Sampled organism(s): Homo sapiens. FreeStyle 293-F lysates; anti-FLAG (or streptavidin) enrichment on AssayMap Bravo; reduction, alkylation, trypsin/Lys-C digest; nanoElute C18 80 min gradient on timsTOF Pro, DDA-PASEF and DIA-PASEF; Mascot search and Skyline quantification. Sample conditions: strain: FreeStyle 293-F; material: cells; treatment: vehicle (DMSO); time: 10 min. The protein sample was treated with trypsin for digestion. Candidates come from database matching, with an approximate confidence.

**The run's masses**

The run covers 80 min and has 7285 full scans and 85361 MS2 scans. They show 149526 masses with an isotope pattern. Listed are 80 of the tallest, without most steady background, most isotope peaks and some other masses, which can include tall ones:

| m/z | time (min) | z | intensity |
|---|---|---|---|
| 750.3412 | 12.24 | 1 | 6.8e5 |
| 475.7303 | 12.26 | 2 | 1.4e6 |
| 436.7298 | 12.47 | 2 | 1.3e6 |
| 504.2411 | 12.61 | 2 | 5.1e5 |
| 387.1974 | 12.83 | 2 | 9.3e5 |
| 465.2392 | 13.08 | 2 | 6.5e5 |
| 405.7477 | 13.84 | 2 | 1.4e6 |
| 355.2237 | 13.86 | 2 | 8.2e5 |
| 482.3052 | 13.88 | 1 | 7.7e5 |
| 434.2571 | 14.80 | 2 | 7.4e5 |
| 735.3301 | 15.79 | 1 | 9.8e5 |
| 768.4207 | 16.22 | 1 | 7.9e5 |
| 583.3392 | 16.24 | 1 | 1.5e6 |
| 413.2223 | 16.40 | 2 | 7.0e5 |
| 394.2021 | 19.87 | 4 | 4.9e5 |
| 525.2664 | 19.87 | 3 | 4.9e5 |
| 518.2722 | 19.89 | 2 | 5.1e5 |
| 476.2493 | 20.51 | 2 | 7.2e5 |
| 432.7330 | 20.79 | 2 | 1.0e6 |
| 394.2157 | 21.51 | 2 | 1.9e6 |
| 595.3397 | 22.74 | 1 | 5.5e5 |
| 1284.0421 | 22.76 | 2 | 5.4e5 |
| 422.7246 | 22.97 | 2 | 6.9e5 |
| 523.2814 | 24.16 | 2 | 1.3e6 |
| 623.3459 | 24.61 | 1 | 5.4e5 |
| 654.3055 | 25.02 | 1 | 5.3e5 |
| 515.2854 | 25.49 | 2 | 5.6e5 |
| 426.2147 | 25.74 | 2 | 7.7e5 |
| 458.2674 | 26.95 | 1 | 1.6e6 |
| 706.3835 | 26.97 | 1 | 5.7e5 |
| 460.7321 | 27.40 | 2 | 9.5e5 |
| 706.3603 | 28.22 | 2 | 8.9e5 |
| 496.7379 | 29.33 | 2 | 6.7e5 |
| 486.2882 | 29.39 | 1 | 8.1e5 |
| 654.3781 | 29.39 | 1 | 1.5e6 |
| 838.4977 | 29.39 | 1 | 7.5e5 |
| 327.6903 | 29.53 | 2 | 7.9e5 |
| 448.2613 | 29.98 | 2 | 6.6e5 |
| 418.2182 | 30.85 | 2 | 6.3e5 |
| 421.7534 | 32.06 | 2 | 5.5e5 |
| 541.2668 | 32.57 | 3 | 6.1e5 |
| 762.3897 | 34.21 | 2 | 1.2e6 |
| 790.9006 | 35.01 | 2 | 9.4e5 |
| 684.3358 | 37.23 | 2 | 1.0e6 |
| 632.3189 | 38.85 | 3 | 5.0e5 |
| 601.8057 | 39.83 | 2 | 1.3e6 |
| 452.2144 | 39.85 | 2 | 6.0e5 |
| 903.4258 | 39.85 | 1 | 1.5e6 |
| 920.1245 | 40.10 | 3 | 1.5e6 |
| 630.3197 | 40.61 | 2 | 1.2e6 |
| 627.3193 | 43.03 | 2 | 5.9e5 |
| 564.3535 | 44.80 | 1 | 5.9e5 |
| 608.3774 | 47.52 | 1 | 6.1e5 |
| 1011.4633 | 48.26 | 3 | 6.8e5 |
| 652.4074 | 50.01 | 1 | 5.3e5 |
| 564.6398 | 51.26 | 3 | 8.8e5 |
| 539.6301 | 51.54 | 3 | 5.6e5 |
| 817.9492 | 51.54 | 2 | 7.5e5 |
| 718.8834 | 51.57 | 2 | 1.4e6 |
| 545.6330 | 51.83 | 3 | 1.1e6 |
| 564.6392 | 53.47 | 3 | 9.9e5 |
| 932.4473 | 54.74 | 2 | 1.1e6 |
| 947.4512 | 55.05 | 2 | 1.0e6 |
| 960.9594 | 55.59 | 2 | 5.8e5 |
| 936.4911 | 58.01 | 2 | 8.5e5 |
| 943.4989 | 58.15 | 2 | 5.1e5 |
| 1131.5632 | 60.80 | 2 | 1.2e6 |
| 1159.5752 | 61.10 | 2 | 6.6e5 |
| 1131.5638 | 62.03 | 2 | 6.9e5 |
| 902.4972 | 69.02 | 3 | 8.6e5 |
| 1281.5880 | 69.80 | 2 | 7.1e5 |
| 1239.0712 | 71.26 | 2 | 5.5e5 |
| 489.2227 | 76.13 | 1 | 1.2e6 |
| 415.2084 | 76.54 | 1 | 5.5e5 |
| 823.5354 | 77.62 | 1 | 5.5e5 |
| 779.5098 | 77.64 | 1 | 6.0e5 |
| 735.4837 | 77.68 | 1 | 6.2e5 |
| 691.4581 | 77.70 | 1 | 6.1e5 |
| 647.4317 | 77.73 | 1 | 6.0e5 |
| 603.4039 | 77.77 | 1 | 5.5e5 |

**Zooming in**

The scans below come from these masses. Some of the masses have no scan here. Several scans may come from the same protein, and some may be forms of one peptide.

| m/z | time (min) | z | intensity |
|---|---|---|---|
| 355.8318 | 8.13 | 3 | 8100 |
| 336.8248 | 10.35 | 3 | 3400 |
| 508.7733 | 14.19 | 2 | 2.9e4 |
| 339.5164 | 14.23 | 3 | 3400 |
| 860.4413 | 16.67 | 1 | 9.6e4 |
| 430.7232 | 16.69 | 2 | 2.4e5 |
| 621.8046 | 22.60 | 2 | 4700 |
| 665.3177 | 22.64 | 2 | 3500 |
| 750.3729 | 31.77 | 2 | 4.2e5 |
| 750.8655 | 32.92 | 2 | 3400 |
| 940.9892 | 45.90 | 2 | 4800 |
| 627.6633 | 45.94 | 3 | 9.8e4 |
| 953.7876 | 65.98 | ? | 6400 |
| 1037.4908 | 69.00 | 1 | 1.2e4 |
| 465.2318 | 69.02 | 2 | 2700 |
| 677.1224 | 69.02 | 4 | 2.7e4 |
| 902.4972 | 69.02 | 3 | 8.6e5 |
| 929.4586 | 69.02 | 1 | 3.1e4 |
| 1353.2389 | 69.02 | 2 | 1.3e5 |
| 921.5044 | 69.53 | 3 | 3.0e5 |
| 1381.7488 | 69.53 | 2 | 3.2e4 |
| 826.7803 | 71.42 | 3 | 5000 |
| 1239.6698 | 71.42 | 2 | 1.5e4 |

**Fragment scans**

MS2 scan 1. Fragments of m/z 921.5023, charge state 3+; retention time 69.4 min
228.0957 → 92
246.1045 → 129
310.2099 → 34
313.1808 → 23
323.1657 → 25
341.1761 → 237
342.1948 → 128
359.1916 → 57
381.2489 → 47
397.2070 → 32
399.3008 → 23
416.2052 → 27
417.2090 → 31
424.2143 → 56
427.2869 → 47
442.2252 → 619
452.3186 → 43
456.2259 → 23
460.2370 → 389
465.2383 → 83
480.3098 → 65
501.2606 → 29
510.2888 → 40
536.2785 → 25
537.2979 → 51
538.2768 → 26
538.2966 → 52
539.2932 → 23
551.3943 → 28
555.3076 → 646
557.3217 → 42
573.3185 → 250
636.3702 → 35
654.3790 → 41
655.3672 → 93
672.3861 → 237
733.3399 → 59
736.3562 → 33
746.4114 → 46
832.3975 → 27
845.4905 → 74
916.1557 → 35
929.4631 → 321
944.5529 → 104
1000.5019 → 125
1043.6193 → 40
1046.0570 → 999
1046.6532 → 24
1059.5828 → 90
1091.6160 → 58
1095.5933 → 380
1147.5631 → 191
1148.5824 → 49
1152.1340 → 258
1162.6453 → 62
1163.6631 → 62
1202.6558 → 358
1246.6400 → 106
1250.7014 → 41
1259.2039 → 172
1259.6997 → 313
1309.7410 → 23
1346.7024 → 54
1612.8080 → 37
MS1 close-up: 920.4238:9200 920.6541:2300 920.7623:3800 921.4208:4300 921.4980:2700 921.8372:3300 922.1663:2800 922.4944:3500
Top hit: [Carbamidomethyl]-STLTLVPLLGVHEVVFAPVTEEQAR
Confidence: very likely, 90%
Source protein: Gastric inhibitory polypeptide receptor (GIPR, P48546)
Annotated peaks: 1046.0570: y19^2+ | 555.3076: b5-H2O | 442.2252: b4-H2O | 460.2370: b4 | 1095.5933: y20^2+ | 1202.6558: y22^2+ | 929.4631: y8 | 1259.6997: y23^2+ isotope | 1152.1340: y21^2+ | 573.3185: b5 | 341.1761: b3-H2O | 672.3861: b6 | 1147.5631: y10 | 1259.2039: y23^2+ | 246.1045: b2 | 1000.5019: y9 | 1246.6400: y11 | 228.0957: b2-H2O | 465.2383: y8^2+ | 733.3399: y6 | 359.1916: b3 | 381.2489: PLLG internal | 427.2869: LTLV internal | 654.3790: b6-H2O | 1250.7014: y23-NH3^2+ | 310.2099: LVP internal | 832.3975: y7 | 456.2259: y8-H2O^2+ | 1309.7410: y24^2+

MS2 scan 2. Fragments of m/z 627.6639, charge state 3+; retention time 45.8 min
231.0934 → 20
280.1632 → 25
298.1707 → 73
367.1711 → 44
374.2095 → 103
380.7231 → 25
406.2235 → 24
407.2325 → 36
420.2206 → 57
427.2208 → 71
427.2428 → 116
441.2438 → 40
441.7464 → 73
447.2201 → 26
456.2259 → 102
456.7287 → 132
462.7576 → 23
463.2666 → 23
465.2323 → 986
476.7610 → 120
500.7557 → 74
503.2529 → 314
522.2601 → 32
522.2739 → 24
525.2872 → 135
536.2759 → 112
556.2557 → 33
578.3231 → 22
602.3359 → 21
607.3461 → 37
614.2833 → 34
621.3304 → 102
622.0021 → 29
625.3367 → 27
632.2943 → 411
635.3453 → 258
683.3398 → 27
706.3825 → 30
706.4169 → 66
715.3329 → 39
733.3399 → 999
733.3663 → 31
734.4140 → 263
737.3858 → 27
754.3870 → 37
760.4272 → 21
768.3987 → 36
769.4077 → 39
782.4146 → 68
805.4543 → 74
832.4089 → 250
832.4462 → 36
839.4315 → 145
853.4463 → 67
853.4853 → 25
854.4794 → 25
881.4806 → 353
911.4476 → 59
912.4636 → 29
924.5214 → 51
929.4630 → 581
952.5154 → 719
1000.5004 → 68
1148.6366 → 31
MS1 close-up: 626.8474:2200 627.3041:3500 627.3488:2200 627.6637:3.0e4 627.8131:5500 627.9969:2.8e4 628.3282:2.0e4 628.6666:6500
Relative to scan 1, this peptide measures about 881.52 Da lighter. The peaks in common include scan 1's y6, y7, y8, y8^2+ and y9.
Top hit: LGVHEVVFAPVTEEQAR
Confidence: near certain, 99%
Source protein: Gastric inhibitory polypeptide receptor (GIPR, P48546)
Annotated peaks: 733.3399: y6 | 465.2323: y8^2+ | 952.5154: b9 | 929.4630: y8 | 632.2943: y5 | 881.4806: b8 | 503.2529: y4 | 734.4140: b7 | 635.3453: b6 | 832.4089: y7 | 525.2872: b10^2+ | 476.7610: b9^2+ | 536.2759: b5 | 374.2095: y3 | 456.2259: y8-H2O^2+ | 500.7557: y9^2+ | 1000.5004: y9 | 706.4169: a7 | 911.4476: y8-H2O | 924.5214: a9 | 367.1711: y6^2+ | 441.2438: b8^2+ | 715.3329: y6-H2O | 754.3870: b14^2+ | 407.2325: b4 | 614.2833: y5-H2O | 556.2557: PVTEE internal | 1148.6366: b11 | 853.4853: a8 | 231.0934: TE internal

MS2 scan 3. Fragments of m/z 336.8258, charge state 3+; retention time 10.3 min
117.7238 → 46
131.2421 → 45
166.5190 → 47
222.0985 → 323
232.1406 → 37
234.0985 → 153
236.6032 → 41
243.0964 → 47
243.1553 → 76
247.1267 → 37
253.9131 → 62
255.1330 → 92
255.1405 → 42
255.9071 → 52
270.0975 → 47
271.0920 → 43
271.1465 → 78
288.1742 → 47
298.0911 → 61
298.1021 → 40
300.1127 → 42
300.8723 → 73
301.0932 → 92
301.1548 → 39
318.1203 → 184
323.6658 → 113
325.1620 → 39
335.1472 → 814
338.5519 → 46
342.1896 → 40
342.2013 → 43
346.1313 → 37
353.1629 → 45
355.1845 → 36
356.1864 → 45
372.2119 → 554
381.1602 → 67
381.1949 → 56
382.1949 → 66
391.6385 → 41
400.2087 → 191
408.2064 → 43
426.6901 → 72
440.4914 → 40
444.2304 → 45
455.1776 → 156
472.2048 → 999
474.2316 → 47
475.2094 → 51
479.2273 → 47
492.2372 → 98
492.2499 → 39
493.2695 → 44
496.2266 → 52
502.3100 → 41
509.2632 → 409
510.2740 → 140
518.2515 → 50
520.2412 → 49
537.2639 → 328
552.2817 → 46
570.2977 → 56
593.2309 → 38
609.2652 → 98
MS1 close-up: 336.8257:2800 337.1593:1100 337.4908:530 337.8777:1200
Top hit: RGWHHC[Carbamidomethyl]R
Confidence: very likely, 95%
Source protein: Gastric inhibitory polypeptide receptor (GIPR, P48546)
Annotated peaks: 472.2048: y3 | 335.1472: y2 | 372.2119: a3 | 537.2639: b4 | 400.2087: b3 | 318.1203: y2-NH3 | 455.1776: y3-NH3 | 609.2652: y4 | 426.6901: y6^2+ | 382.1949: b3-H2O | 520.2412: b4-NH3 | 236.6032: y3^2+

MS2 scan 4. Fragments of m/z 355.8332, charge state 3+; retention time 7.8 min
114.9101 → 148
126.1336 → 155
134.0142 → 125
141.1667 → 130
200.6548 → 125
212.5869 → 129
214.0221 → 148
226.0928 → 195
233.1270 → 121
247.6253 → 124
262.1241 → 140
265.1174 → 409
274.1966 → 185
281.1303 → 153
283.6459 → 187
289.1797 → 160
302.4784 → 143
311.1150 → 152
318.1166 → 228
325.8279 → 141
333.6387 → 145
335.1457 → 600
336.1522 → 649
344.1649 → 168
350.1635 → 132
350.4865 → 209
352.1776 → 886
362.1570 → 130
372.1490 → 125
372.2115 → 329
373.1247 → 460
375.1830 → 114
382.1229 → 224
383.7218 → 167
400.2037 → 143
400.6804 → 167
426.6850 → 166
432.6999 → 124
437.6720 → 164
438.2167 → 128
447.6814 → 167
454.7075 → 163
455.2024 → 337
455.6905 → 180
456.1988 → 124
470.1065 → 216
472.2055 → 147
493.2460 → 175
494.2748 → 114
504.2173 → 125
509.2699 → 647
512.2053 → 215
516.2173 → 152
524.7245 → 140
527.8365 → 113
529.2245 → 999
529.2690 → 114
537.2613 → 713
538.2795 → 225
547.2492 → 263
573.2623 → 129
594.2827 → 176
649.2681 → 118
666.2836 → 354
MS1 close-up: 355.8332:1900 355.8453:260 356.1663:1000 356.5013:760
Against scan 3, the neutral mass is about 57.02 Da heavier. Shared peaks include scan 3's b3, b4 and y2. Moved by the same mass, divided by the ion's charge: that scan's y3 to 529.2245, y3^2+ to 265.1174, y4 to 666.2836, y6^2+ to 455.2024.
Top hit: RGWHH[Carbamidomethyl]C[Carbamidomethyl]R
Confidence: very likely, 90%
Source protein: Gastric inhibitory polypeptide receptor (GIPR, P48546)
Annotated peaks: 529.2245: y3 | 537.2613: b4 | 509.2699: a4 | 335.1457: y2 | 265.1174: y3^2+ | 666.2836: y4 | 455.2024: y6^2+ | 372.2115: a3 | 318.1166: y2-NH3 | 512.2053: y3-NH3 | 426.6850: y5^2+ | 437.6720: b6-NH3^2+ | 333.6387: y4^2+ | 400.2037: b3 | 350.1635: p-NH3^3+ | 649.2681: y4-NH3

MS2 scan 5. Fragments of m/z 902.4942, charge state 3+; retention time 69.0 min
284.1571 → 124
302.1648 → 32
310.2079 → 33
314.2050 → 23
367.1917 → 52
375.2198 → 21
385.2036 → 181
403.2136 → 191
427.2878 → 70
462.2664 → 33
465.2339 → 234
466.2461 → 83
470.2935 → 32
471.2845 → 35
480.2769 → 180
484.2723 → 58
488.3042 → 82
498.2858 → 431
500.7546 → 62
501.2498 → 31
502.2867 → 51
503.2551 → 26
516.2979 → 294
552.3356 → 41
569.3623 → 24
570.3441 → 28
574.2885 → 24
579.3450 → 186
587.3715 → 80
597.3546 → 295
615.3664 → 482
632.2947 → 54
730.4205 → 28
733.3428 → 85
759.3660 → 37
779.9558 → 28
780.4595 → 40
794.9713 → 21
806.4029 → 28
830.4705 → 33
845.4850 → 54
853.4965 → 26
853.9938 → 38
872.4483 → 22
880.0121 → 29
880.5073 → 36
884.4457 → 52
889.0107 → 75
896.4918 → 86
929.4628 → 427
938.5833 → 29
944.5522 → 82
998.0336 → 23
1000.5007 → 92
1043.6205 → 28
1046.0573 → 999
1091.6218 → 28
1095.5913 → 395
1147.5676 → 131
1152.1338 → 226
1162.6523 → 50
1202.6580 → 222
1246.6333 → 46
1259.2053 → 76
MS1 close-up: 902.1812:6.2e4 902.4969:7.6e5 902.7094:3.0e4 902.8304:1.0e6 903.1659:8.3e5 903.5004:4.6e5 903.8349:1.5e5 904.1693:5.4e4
Compared with scan 1, the neutral mass is about 57.02 Da lighter. Recurring here: scan 1's y9, y10, y11, y19^2+, y20^2+, y21^2+, y22^2+ and y23^2+. Moved by the same mass: that scan's b3 to 302.1648, b4 to 403.2136, b5 to 516.2979, b6 to 615.3664.
Top hit: STLTLVPLLGVHEVVFAPVTEEQAR
Confidence: near certain, 99%
Source protein: Gastric inhibitory polypeptide receptor (GIPR, P48546)
Annotated peaks: 1046.0573: y19^2+ | 615.3664: b6 | 498.2858: b5-H2O | 929.4628: y8 | 1095.5913: y20^2+ | 597.3546: b6-H2O | 516.2979: b5 | 465.2339: y8^2+ | 1152.1338: y21^2+ | 1202.6580: y22^2+ | 403.2136: b4 | 385.2036: b4-H2O | 1147.5676: y10 | 284.1571: b3-H2O | 1000.5007: y9 | 896.4918: p-H2O^3+ | 733.3428: y6 | 488.3042: a5 | 587.3715: a6 | 1259.2053: y23^2+ | 889.0107: b17^2+ | 427.2878: LTLV internal | 500.7546: y9^2+ | 632.2947: y5 | 884.4457: y16^2+ | 1246.6333: y11 | 780.4595: b15^2+ isotope | 853.9938: b16^2+ isotope | 880.5073: b17-H2O^2+ isotope | 310.2079: LVP internal | 302.1648: b3 | 938.5833: b9 | 880.0121: b17-H2O^2+ | 806.4029: y14^2+ | 730.4205: b14^2+ | 779.9558: b15^2+ | 853.4965: b16^2+ | 503.2551: y4 | 574.2885: y10^2+ | 314.2050: TLV internal | 375.2198: a4

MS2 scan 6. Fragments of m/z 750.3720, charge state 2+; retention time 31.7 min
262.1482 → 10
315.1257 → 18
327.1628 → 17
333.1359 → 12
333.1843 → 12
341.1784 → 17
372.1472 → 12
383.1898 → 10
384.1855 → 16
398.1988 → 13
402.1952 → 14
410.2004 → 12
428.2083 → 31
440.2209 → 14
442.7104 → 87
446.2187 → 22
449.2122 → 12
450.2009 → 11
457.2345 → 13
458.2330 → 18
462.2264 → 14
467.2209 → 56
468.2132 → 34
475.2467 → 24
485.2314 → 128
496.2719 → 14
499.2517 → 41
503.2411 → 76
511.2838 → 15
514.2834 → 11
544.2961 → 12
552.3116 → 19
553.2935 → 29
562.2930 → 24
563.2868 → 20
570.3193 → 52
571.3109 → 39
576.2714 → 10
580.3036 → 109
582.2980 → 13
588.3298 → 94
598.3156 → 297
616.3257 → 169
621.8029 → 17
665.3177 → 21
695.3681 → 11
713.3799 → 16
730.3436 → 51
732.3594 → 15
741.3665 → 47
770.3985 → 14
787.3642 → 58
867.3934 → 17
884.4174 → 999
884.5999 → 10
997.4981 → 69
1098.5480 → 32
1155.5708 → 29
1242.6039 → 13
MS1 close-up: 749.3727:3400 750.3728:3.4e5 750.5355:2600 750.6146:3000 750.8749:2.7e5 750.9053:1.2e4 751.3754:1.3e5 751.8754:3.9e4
Top hit: GLSSGTLPGPGNEASR
Confidence: near certain, 99%
Source protein: Gastric inhibitory polypeptide receptor (GIPR, P48546)
Annotated peaks: 884.4174: y9 | 598.3156: b7-H2O | 616.3257: b7 | 485.2314: b6-H2O | 588.3298: a7 | 442.7104: y9^2+ | 503.2411: b6 | 997.4981: y10 | 787.3642: y8 | 730.3436: y7 | 741.3665: p-H2O^2+ | 499.2517: y10^2+ | 1098.5480: y11 | 1155.5708: y12 | 475.2467: a6 | 665.3177: y14^2+ | 315.1257: NEA internal | 867.3934: y9-NH3 | 327.1628: b4-H2O | 621.8029: y13^2+ | 713.3799: b8 | 384.1855: b5-H2O | 462.2264: y4 | 402.1952: b5 | 770.3985: b9 | 1242.6039: y13 | 333.1843: y3 | 333.1359: SSGT internal | 372.1472: GNEA internal | 695.3681: b8-H2O | 262.1482: y2 | 576.2714: y5

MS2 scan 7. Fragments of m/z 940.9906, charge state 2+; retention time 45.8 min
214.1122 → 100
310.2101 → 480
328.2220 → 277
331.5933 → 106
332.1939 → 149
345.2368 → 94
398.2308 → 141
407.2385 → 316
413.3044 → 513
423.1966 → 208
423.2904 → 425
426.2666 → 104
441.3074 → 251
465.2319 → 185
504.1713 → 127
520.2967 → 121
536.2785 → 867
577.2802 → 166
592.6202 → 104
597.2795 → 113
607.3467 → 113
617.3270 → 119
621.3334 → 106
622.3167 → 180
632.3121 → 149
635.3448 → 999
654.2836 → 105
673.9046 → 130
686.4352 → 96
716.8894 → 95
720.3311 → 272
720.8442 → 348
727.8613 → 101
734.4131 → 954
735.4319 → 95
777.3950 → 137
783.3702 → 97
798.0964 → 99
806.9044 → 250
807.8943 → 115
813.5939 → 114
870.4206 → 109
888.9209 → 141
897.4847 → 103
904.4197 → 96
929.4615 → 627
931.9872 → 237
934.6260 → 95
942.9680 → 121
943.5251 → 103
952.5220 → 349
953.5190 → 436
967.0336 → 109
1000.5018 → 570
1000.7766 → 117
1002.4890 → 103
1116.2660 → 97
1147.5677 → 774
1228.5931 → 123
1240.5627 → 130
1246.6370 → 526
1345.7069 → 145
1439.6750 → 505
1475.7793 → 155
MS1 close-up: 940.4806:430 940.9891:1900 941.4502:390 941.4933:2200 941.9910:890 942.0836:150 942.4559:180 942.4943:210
Same neutral mass as scan 2, in a different charge state and at about the same time. Shared peaks include scan 2's b4, b5, b6, b7, b9, y8, y8^2+ and y9.
Top hit: LGVHEVVFAPVTEEQAR
Confidence: very likely, 90%
Source protein: Gastric inhibitory polypeptide receptor (GIPR, P48546)
Annotated peaks: 635.3448: b6 | 734.4131: b7 | 536.2785: b5 | 1147.5677: y10 | 929.4615: y8 | 1000.5018: y9 | 1246.6370: y11 | 952.5220: b9 | 407.2385: b4 | 931.9872: p-H2O^2+ | 423.1966: GVHE internal | 465.2319: y8^2+ | 1345.7069: y12

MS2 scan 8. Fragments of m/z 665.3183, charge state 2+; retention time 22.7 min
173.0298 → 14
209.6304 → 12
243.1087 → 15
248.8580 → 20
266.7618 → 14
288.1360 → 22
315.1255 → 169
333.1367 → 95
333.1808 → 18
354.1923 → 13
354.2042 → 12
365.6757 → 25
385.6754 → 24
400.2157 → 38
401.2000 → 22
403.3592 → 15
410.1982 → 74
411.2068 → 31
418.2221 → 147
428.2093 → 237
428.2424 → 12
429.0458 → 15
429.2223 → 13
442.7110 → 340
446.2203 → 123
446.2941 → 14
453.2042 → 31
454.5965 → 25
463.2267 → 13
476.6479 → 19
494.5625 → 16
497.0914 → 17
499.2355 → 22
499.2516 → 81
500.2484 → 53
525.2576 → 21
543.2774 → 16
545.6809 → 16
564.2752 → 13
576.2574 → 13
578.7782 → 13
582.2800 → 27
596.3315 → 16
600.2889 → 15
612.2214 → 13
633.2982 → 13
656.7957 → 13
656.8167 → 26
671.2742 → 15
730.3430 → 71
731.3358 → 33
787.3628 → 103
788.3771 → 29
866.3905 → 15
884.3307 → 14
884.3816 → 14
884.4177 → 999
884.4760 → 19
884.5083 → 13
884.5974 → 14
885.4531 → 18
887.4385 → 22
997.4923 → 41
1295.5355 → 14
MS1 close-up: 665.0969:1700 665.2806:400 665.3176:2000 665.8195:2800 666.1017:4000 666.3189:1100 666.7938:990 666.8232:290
Relative to scan 6, this peptide measures about 170.11 Da lighter. Shared peaks include scan 6's y3, y5, y7, y8, y9, y9^2+, y10 and y10^2+. Moved by the same mass: scan 6's b6 to 333.1367 (b4 here), b7 to 446.2203 (b5 here), b8 to 543.2774 (b6 here), b9 to 600.2889 (b7 here).
Top hit: SSGTLPGPGNEASR
Confidence: very likely, 90%
Source protein: Gastric inhibitory polypeptide receptor (GIPR, P48546)
Annotated peaks: 884.4177: y9 | 442.7110: y9^2+ | 428.2093: b5-H2O | 315.1255: b4-H2O | 446.2203: b5 | 787.3628: y8 | 333.1367: b4 | 499.2516: y10^2+ | 730.3430: y7 | 997.4923: y10 | 582.2800: b7-H2O | 656.8167: p-NH3^2+ | 365.6757: y7^2+ | 385.6754: y8-NH3^2+ | 525.2576: b6-H2O | 333.1808: y3 | 543.2774: b6 | 866.3905: y9-H2O | 600.2889: b7 | 633.2982: y6 | 576.2574: y5

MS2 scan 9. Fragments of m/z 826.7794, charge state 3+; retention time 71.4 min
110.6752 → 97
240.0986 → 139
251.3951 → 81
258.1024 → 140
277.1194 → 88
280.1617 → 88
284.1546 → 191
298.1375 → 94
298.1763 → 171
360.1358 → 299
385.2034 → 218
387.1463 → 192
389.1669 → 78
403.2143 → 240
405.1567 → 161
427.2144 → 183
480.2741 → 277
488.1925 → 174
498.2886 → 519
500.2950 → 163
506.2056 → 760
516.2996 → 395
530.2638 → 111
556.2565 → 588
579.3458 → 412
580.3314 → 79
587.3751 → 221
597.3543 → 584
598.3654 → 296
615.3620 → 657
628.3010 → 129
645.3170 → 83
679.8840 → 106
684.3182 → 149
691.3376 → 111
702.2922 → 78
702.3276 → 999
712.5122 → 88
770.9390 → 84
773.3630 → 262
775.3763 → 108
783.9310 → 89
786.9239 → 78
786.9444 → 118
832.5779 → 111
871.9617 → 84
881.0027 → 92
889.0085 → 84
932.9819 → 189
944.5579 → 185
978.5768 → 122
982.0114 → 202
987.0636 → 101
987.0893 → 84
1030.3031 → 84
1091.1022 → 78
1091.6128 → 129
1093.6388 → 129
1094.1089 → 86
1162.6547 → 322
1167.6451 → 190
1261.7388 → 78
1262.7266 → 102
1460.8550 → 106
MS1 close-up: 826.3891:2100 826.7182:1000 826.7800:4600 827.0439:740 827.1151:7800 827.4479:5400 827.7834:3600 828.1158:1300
Relative to scan 5, the neutral mass is about 227.14 Da lighter. Shared peaks include scan 5's b4, b5, b6 and b17^2+. Moved by the same mass, divided by the ion's charge: that scan's y5 to 405.1567 (y3 here), y6 to 506.2056 (y4 here), y8 to 702.3276 (y6 here), y9 to 773.3630 (y7 here), y20^2+ to 982.0114 (y18^2+ here).
Top hit: STLTLVPLLGVHEVVFAPVTEEQ
Confidence: very likely, 90%
Source protein: Gastric inhibitory polypeptide receptor (GIPR, P48546)
Annotated peaks: 702.3276: y6 | 506.2056: y4 | 615.3620: b6 | 556.2565: PVTEE internal | 597.3543: b6-H2O | 498.2886: b5-H2O | 516.2996: b5 | 360.1358: TEE internal | 773.3630: y7 | 403.2143: b4 | 587.3751: a6 | 385.2034: b4-H2O | 982.0114: y18^2+ | 387.1463: y3-H2O | 284.1546: b3-H2O | 427.2144: PVTE internal | 488.1925: y4-H2O | 298.1763: PVT internal | 405.1567: y3 | 684.3182: y6-H2O | 258.1024: y2-H2O | 280.1617: PVT-H2O internal | 770.9390: b15-H2O^2+ | 889.0085: b17^2+ | 987.0893: b19^2+

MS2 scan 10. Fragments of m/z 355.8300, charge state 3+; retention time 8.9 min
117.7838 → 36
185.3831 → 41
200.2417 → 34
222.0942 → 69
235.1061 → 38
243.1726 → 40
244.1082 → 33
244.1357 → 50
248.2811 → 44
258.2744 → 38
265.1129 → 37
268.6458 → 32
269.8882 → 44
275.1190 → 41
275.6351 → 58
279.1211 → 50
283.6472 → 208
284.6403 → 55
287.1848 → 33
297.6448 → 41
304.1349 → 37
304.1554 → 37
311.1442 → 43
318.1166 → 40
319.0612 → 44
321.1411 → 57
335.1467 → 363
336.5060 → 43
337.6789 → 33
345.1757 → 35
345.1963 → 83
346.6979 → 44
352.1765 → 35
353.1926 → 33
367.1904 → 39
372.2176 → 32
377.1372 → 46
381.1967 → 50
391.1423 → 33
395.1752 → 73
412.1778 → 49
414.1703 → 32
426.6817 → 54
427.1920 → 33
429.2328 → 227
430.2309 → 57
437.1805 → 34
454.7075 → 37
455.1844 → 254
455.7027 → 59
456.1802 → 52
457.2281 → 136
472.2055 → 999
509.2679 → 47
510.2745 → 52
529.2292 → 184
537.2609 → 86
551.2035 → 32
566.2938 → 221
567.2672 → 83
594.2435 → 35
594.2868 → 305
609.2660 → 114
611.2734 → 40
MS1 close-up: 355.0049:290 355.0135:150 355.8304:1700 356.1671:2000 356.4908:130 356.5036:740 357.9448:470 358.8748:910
Top hit: [Carbamidomethyl]-RGWHHC[Carbamidomethyl]R
Confidence: toss-up, 40%
Source protein: Gastric inhibitory polypeptide receptor (GIPR, P48546), if the peptide is right
Annotated peaks: 472.2055: y3 | 335.1467: y2 | 594.2868: b4 | 455.1844: y3-NH3 | 429.2328: a3 | 566.2938: a4 | 457.2281: b3 | 609.2660: y4 | 426.6817: y6^2+ | 297.6448: b4^2+ | 318.1166: y2-NH3 | 437.1805: b6-H2O^2+ | 244.1082: GW internal

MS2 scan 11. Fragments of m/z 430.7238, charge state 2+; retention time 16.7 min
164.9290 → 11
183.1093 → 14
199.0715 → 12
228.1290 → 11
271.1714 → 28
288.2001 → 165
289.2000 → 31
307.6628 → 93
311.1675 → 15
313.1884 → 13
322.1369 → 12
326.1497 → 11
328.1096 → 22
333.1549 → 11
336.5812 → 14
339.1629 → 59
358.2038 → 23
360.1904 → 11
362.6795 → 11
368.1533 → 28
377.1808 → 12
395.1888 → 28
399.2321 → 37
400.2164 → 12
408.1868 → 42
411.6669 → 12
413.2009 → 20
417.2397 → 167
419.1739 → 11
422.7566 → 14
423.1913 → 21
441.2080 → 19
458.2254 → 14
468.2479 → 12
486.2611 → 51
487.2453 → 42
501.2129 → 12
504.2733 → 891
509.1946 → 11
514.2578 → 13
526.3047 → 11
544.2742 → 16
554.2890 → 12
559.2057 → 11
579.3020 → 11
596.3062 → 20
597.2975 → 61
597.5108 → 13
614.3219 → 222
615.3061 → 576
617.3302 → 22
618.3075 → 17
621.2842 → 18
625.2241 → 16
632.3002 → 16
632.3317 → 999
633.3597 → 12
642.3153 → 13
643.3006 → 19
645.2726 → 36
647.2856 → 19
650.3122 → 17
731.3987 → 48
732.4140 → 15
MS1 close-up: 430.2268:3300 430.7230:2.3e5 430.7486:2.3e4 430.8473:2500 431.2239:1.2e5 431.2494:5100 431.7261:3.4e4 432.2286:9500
Top hit: EVQSEIR
Confidence: very likely, 95%
Source protein: Gastric inhibitory polypeptide receptor (GIPR, P48546) (or a close relative)
Annotated peaks: 632.3317: y5 | 504.2733: y4 | 615.3061: y5-NH3 | 614.3219: y5-H2O | 417.2397: y3 | 288.2001: y2 | 307.6628: y5-H2O^2+ | 339.1629: b3-H2O | 486.2611: y4-H2O | 731.3987: y6 | 487.2453: y4-NH3 | 399.2321: y3-H2O | 271.1714: y2-NH3 | 400.2164: y3-NH3

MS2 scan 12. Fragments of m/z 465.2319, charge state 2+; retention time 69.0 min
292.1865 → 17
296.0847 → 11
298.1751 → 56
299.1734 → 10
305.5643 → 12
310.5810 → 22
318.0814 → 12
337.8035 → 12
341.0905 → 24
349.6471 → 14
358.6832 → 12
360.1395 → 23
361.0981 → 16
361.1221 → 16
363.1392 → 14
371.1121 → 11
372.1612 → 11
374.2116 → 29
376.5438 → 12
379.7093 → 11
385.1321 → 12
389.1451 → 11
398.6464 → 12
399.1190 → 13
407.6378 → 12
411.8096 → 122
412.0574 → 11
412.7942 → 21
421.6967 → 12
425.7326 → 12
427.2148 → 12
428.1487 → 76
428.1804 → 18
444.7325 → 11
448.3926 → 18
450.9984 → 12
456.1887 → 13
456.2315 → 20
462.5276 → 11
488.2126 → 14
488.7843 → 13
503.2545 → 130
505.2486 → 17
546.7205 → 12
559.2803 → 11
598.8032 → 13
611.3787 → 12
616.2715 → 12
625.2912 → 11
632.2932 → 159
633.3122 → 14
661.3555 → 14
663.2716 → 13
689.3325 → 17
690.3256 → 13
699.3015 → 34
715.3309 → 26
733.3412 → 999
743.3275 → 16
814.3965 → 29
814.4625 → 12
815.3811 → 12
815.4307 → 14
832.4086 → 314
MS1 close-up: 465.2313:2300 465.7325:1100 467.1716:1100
Against scan 2, the neutral mass is about 951.52 Da lighter. Recurring here: scan 2's y3, y4, y5, y6 and y7.
Top hit: PVTEEQAR
Confidence: near certain, 99%
Source protein: Gastric inhibitory polypeptide receptor (GIPR, P48546)
Annotated peaks: 733.3412: y6 | 832.4086: y7 | 632.2932: y5 | 503.2545: y4 | 298.1751: b3 | 814.3965: y7-H2O | 374.2116: y3 | 715.3309: y6-H2O | 360.1395: TEE internal | 456.2315: p-H2O^2+ | 427.2148: b4 | 815.3811: y7-NH3

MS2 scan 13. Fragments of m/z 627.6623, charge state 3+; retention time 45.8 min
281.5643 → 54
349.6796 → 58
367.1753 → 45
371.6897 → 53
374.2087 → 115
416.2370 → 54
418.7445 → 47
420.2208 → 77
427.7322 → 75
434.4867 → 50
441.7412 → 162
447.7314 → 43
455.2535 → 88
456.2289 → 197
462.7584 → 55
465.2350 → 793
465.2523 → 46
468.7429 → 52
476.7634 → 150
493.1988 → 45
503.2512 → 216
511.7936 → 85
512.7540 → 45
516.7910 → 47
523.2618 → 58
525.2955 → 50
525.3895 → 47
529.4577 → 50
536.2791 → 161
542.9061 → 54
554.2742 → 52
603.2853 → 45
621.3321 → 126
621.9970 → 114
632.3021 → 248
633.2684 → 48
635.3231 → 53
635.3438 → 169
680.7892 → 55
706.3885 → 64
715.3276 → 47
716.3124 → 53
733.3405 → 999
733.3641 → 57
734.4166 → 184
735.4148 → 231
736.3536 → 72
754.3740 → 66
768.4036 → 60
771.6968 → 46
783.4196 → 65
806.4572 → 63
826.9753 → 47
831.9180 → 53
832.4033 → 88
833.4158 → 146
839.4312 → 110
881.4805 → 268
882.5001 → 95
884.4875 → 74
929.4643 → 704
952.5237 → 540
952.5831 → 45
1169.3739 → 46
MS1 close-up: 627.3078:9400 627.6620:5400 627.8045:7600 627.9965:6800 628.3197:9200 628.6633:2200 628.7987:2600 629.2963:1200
Same neutral mass as scan 7, in a different charge state and at about the same time. The peaks in common include scan 7's b5, b6, b7, b9, y8 and y8^2+.
Top hit: LGVHEVVFAPVTEEQAR
Confidence: near certain, 99%
Source protein: Gastric inhibitory polypeptide receptor (GIPR, P48546)
Annotated peaks: 733.3405: y6 | 465.2350: y8^2+ | 929.4643: y8 | 952.5237: b9 | 881.4805: b8 | 632.3021: y5 | 503.2512: y4 | 456.2289: y8-H2O^2+ | 734.4166: b7 | 635.3438: b6 | 536.2791: b5 | 476.7634: b9^2+ | 374.2087: y3 | 621.9970: p-NH3^3+ | 832.4033: y7 | 754.3740: b14^2+ | 716.3124: y6-NH3 | 525.2955: b10^2+ | 715.3276: y6-H2O | 367.1753: y6^2+

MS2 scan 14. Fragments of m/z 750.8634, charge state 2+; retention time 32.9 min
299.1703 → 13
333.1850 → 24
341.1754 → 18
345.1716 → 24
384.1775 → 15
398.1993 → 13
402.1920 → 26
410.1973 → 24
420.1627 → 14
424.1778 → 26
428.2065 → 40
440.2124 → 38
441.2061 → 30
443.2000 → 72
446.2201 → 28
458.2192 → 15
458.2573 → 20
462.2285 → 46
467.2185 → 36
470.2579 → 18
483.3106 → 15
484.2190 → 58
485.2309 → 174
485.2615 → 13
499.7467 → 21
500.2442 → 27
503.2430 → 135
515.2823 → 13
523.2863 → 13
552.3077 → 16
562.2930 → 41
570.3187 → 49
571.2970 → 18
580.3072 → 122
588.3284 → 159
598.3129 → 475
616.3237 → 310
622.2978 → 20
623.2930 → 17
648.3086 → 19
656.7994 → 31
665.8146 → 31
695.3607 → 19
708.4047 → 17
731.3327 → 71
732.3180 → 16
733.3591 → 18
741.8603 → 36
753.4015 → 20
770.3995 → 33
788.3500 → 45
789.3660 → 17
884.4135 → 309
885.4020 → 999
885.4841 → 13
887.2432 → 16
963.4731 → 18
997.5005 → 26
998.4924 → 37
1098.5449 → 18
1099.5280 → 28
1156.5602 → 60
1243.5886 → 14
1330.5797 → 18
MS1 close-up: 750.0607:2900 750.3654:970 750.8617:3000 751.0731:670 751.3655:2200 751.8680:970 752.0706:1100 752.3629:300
Compared with scan 6, the neutral mass is about 0.98 Da heavier. The peaks in common include scan 6's b5, b6, b7, b9, y3 and y4. Moved by the same mass, divided by the ion's charge: that scan's y7 to 731.3327, y8 to 788.3500, y9 to 885.4020, y9^2+ to 443.2000, y10 to 998.4924.
Top hit: GLSSGTLPGPGN[Deamidated]EASR
Confidence: very likely, 95%
Source protein: Gastric inhibitory polypeptide receptor (GIPR, P48546)
Annotated peaks: 885.4020: y9 | 598.3129: b7-H2O | 616.3237: b7 | 485.2309: b6-H2O | 588.3284: a7 | 503.2430: b6 | 443.2000: y9^2+ | 731.3327: y7 | 1156.5602: y12 | 462.2285: y4 | 788.3500: y8 | 998.4924: y10 | 741.8603: p-H2O^2+ | 770.3995: b9 | 656.7994: y14-H2O^2+ | 665.8146: y14^2+ | 1099.5280: y11 | 402.1920: b5 | 424.1778: PGPGN[Deamidated] internal | 345.1716: b4 | 333.1850: y3 | 499.7467: y10^2+ | 622.2978: y13^2+ | 695.3607: b8-H2O | 1243.5886: y13

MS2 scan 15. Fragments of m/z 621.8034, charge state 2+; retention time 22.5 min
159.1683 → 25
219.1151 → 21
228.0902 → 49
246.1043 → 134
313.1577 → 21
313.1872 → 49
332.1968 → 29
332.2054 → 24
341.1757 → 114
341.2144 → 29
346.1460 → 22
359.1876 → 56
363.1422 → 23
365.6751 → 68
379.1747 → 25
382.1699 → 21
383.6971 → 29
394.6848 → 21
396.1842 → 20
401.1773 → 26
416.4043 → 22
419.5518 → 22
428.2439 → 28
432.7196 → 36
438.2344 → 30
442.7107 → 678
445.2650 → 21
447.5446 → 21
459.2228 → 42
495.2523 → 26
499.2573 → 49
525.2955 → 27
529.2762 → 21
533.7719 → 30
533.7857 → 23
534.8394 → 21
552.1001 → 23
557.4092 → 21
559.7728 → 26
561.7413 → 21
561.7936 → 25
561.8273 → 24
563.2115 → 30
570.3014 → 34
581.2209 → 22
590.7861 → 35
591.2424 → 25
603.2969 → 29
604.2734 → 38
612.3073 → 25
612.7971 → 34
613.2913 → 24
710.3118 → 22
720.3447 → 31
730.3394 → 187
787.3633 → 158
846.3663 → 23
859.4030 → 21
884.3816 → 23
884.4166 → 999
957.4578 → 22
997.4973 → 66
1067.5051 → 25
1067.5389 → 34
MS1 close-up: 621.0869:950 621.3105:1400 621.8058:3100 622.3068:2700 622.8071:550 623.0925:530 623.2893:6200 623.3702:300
Relative to scan 8, the neutral mass is about 87.03 Da lighter. Shared peaks include that scan's y7, y7^2+, y8, y9, y9^2+, y10 and y10^2+. Moved by the same mass: scan 8's b4 to 246.1043 (b3 here), b5 to 359.1876 (b4 here).
Top hit: SGTLPGPGNEASR
Confidence: very likely, 90%
Source protein: Gastric inhibitory polypeptide receptor (GIPR, P48546)
Annotated peaks: 884.4166: y9 | 442.7107: y9^2+ | 730.3394: y7 | 787.3633: y8 | 246.1043: b3 | 341.1757: b4-H2O | 365.6751: y7^2+ | 997.4973: y10 | 359.1876: b4 | 499.2573: y10^2+ | 612.7971: p-H2O^2+ | 438.2344: b5-H2O | 495.2523: b6-H2O | 613.2913: p-NH3^2+

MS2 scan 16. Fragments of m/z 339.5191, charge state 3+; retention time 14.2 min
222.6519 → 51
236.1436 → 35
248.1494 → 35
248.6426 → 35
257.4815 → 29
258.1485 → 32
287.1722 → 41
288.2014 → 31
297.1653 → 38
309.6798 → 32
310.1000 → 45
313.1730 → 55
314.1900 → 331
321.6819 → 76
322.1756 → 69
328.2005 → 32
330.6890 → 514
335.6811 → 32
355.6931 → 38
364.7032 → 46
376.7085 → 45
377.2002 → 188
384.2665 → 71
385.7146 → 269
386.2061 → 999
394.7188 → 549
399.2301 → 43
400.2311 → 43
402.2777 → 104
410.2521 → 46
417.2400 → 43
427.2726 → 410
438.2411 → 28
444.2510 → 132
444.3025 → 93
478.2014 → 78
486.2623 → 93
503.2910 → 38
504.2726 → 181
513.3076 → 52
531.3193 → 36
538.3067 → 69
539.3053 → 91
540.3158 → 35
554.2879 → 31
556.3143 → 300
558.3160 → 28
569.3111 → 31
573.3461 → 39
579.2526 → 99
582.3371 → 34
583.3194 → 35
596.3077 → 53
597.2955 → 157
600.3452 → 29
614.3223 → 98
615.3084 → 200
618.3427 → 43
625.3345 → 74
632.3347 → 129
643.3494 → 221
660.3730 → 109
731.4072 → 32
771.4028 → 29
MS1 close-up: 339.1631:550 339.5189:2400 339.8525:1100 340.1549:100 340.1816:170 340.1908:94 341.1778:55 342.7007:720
Compared with scan 11, the neutral mass is about 156.10 Da heavier. Moved by the same mass: scan 11's y2 to 444.3025 (y3 here), y3 to 573.3461 (y4 here), y4 to 660.3730 (y5 here).
Top hit: EVQSEIRR
Confidence: very likely, 95%
Source protein: Gastric inhibitory polypeptide receptor (GIPR, P48546) (or a close relative)
Annotated peaks: 386.2061: y6-NH3^2+ | 394.7188: y6^2+ | 330.6890: y5^2+ | 427.2726: y3-NH3 | 314.1900: y2-NH3 | 556.3143: y4-NH3 | 385.7146: y6-H2O^2+ | 643.3494: y5-NH3 | 444.2510: y7^2+ | 660.3730: y5 | 486.2623: SEIR internal | 444.3025: y3 | 321.6819: y5-H2O^2+ | 322.1756: y5-NH3^2+ | 222.6519: y3^2+ | 399.2301: EIR internal | 287.1722: y4^2+ | 573.3461: y4 | 771.4028: y6-NH3

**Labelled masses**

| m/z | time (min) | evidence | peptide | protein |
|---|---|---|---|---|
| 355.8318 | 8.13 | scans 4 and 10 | RGWHH[Carbamidomethyl]C[Carbamidomethyl]R | GIPR |
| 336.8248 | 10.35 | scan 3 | RGWHHC[Carbamidomethyl]R | GIPR |
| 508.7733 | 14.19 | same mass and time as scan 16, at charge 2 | EVQSEIRR | GIPR (or a close relative) |
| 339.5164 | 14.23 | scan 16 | EVQSEIRR | GIPR (or a close relative) |
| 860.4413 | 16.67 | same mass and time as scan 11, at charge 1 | EVQSEIR | GIPR (or a close relative) |
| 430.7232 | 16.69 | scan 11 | EVQSEIR | GIPR (or a close relative) |
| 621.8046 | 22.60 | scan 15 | SGTLPGPGNEASR | GIPR |
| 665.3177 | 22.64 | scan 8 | SSGTLPGPGNEASR | GIPR |
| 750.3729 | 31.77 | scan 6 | GLSSGTLPGPGNEASR | GIPR |
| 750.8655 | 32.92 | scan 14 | GLSSGTLPGPGN[Deamidated]EASR | GIPR |
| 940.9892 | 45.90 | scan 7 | LGVHEVVFAPVTEEQAR | GIPR |
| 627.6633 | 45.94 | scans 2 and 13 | LGVHEVVFAPVTEEQAR | GIPR |
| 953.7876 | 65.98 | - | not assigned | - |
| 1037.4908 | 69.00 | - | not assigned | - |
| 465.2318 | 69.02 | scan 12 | PVTEEQAR | GIPR |
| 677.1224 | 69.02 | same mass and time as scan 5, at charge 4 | STLTLVPLLGVHEVVFAPVTEEQAR | GIPR |
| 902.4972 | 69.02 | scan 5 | STLTLVPLLGVHEVVFAPVTEEQAR | GIPR |
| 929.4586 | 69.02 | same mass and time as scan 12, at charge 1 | PVTEEQAR | GIPR |
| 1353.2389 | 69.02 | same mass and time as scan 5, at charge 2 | STLTLVPLLGVHEVVFAPVTEEQAR | GIPR |
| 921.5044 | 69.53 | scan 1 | [Carbamidomethyl]-STLTLVPLLGVHEVVFAPVTEEQAR | GIPR |
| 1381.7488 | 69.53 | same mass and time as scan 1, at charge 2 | [Carbamidomethyl]-STLTLVPLLGVHEVVFAPVTEEQAR | GIPR |
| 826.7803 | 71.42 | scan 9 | STLTLVPLLGVHEVVFAPVTEEQ | GIPR |
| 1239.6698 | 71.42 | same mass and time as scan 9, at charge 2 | STLTLVPLLGVHEVVFAPVTEEQ | GIPR |

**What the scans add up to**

- Scans 1, 2, 3, 4, 5, 6, 7, 8, 9, 11, 12, 13, 14, 15 and 16: 10 peptides of Gastric inhibitory polypeptide receptor (GIPR, P48546). These scans cover residues 342-366, 398-411 and 445-460 of its 466 residues. 2 of the peptides could also come from a close relative. Scan 10 may belong here too.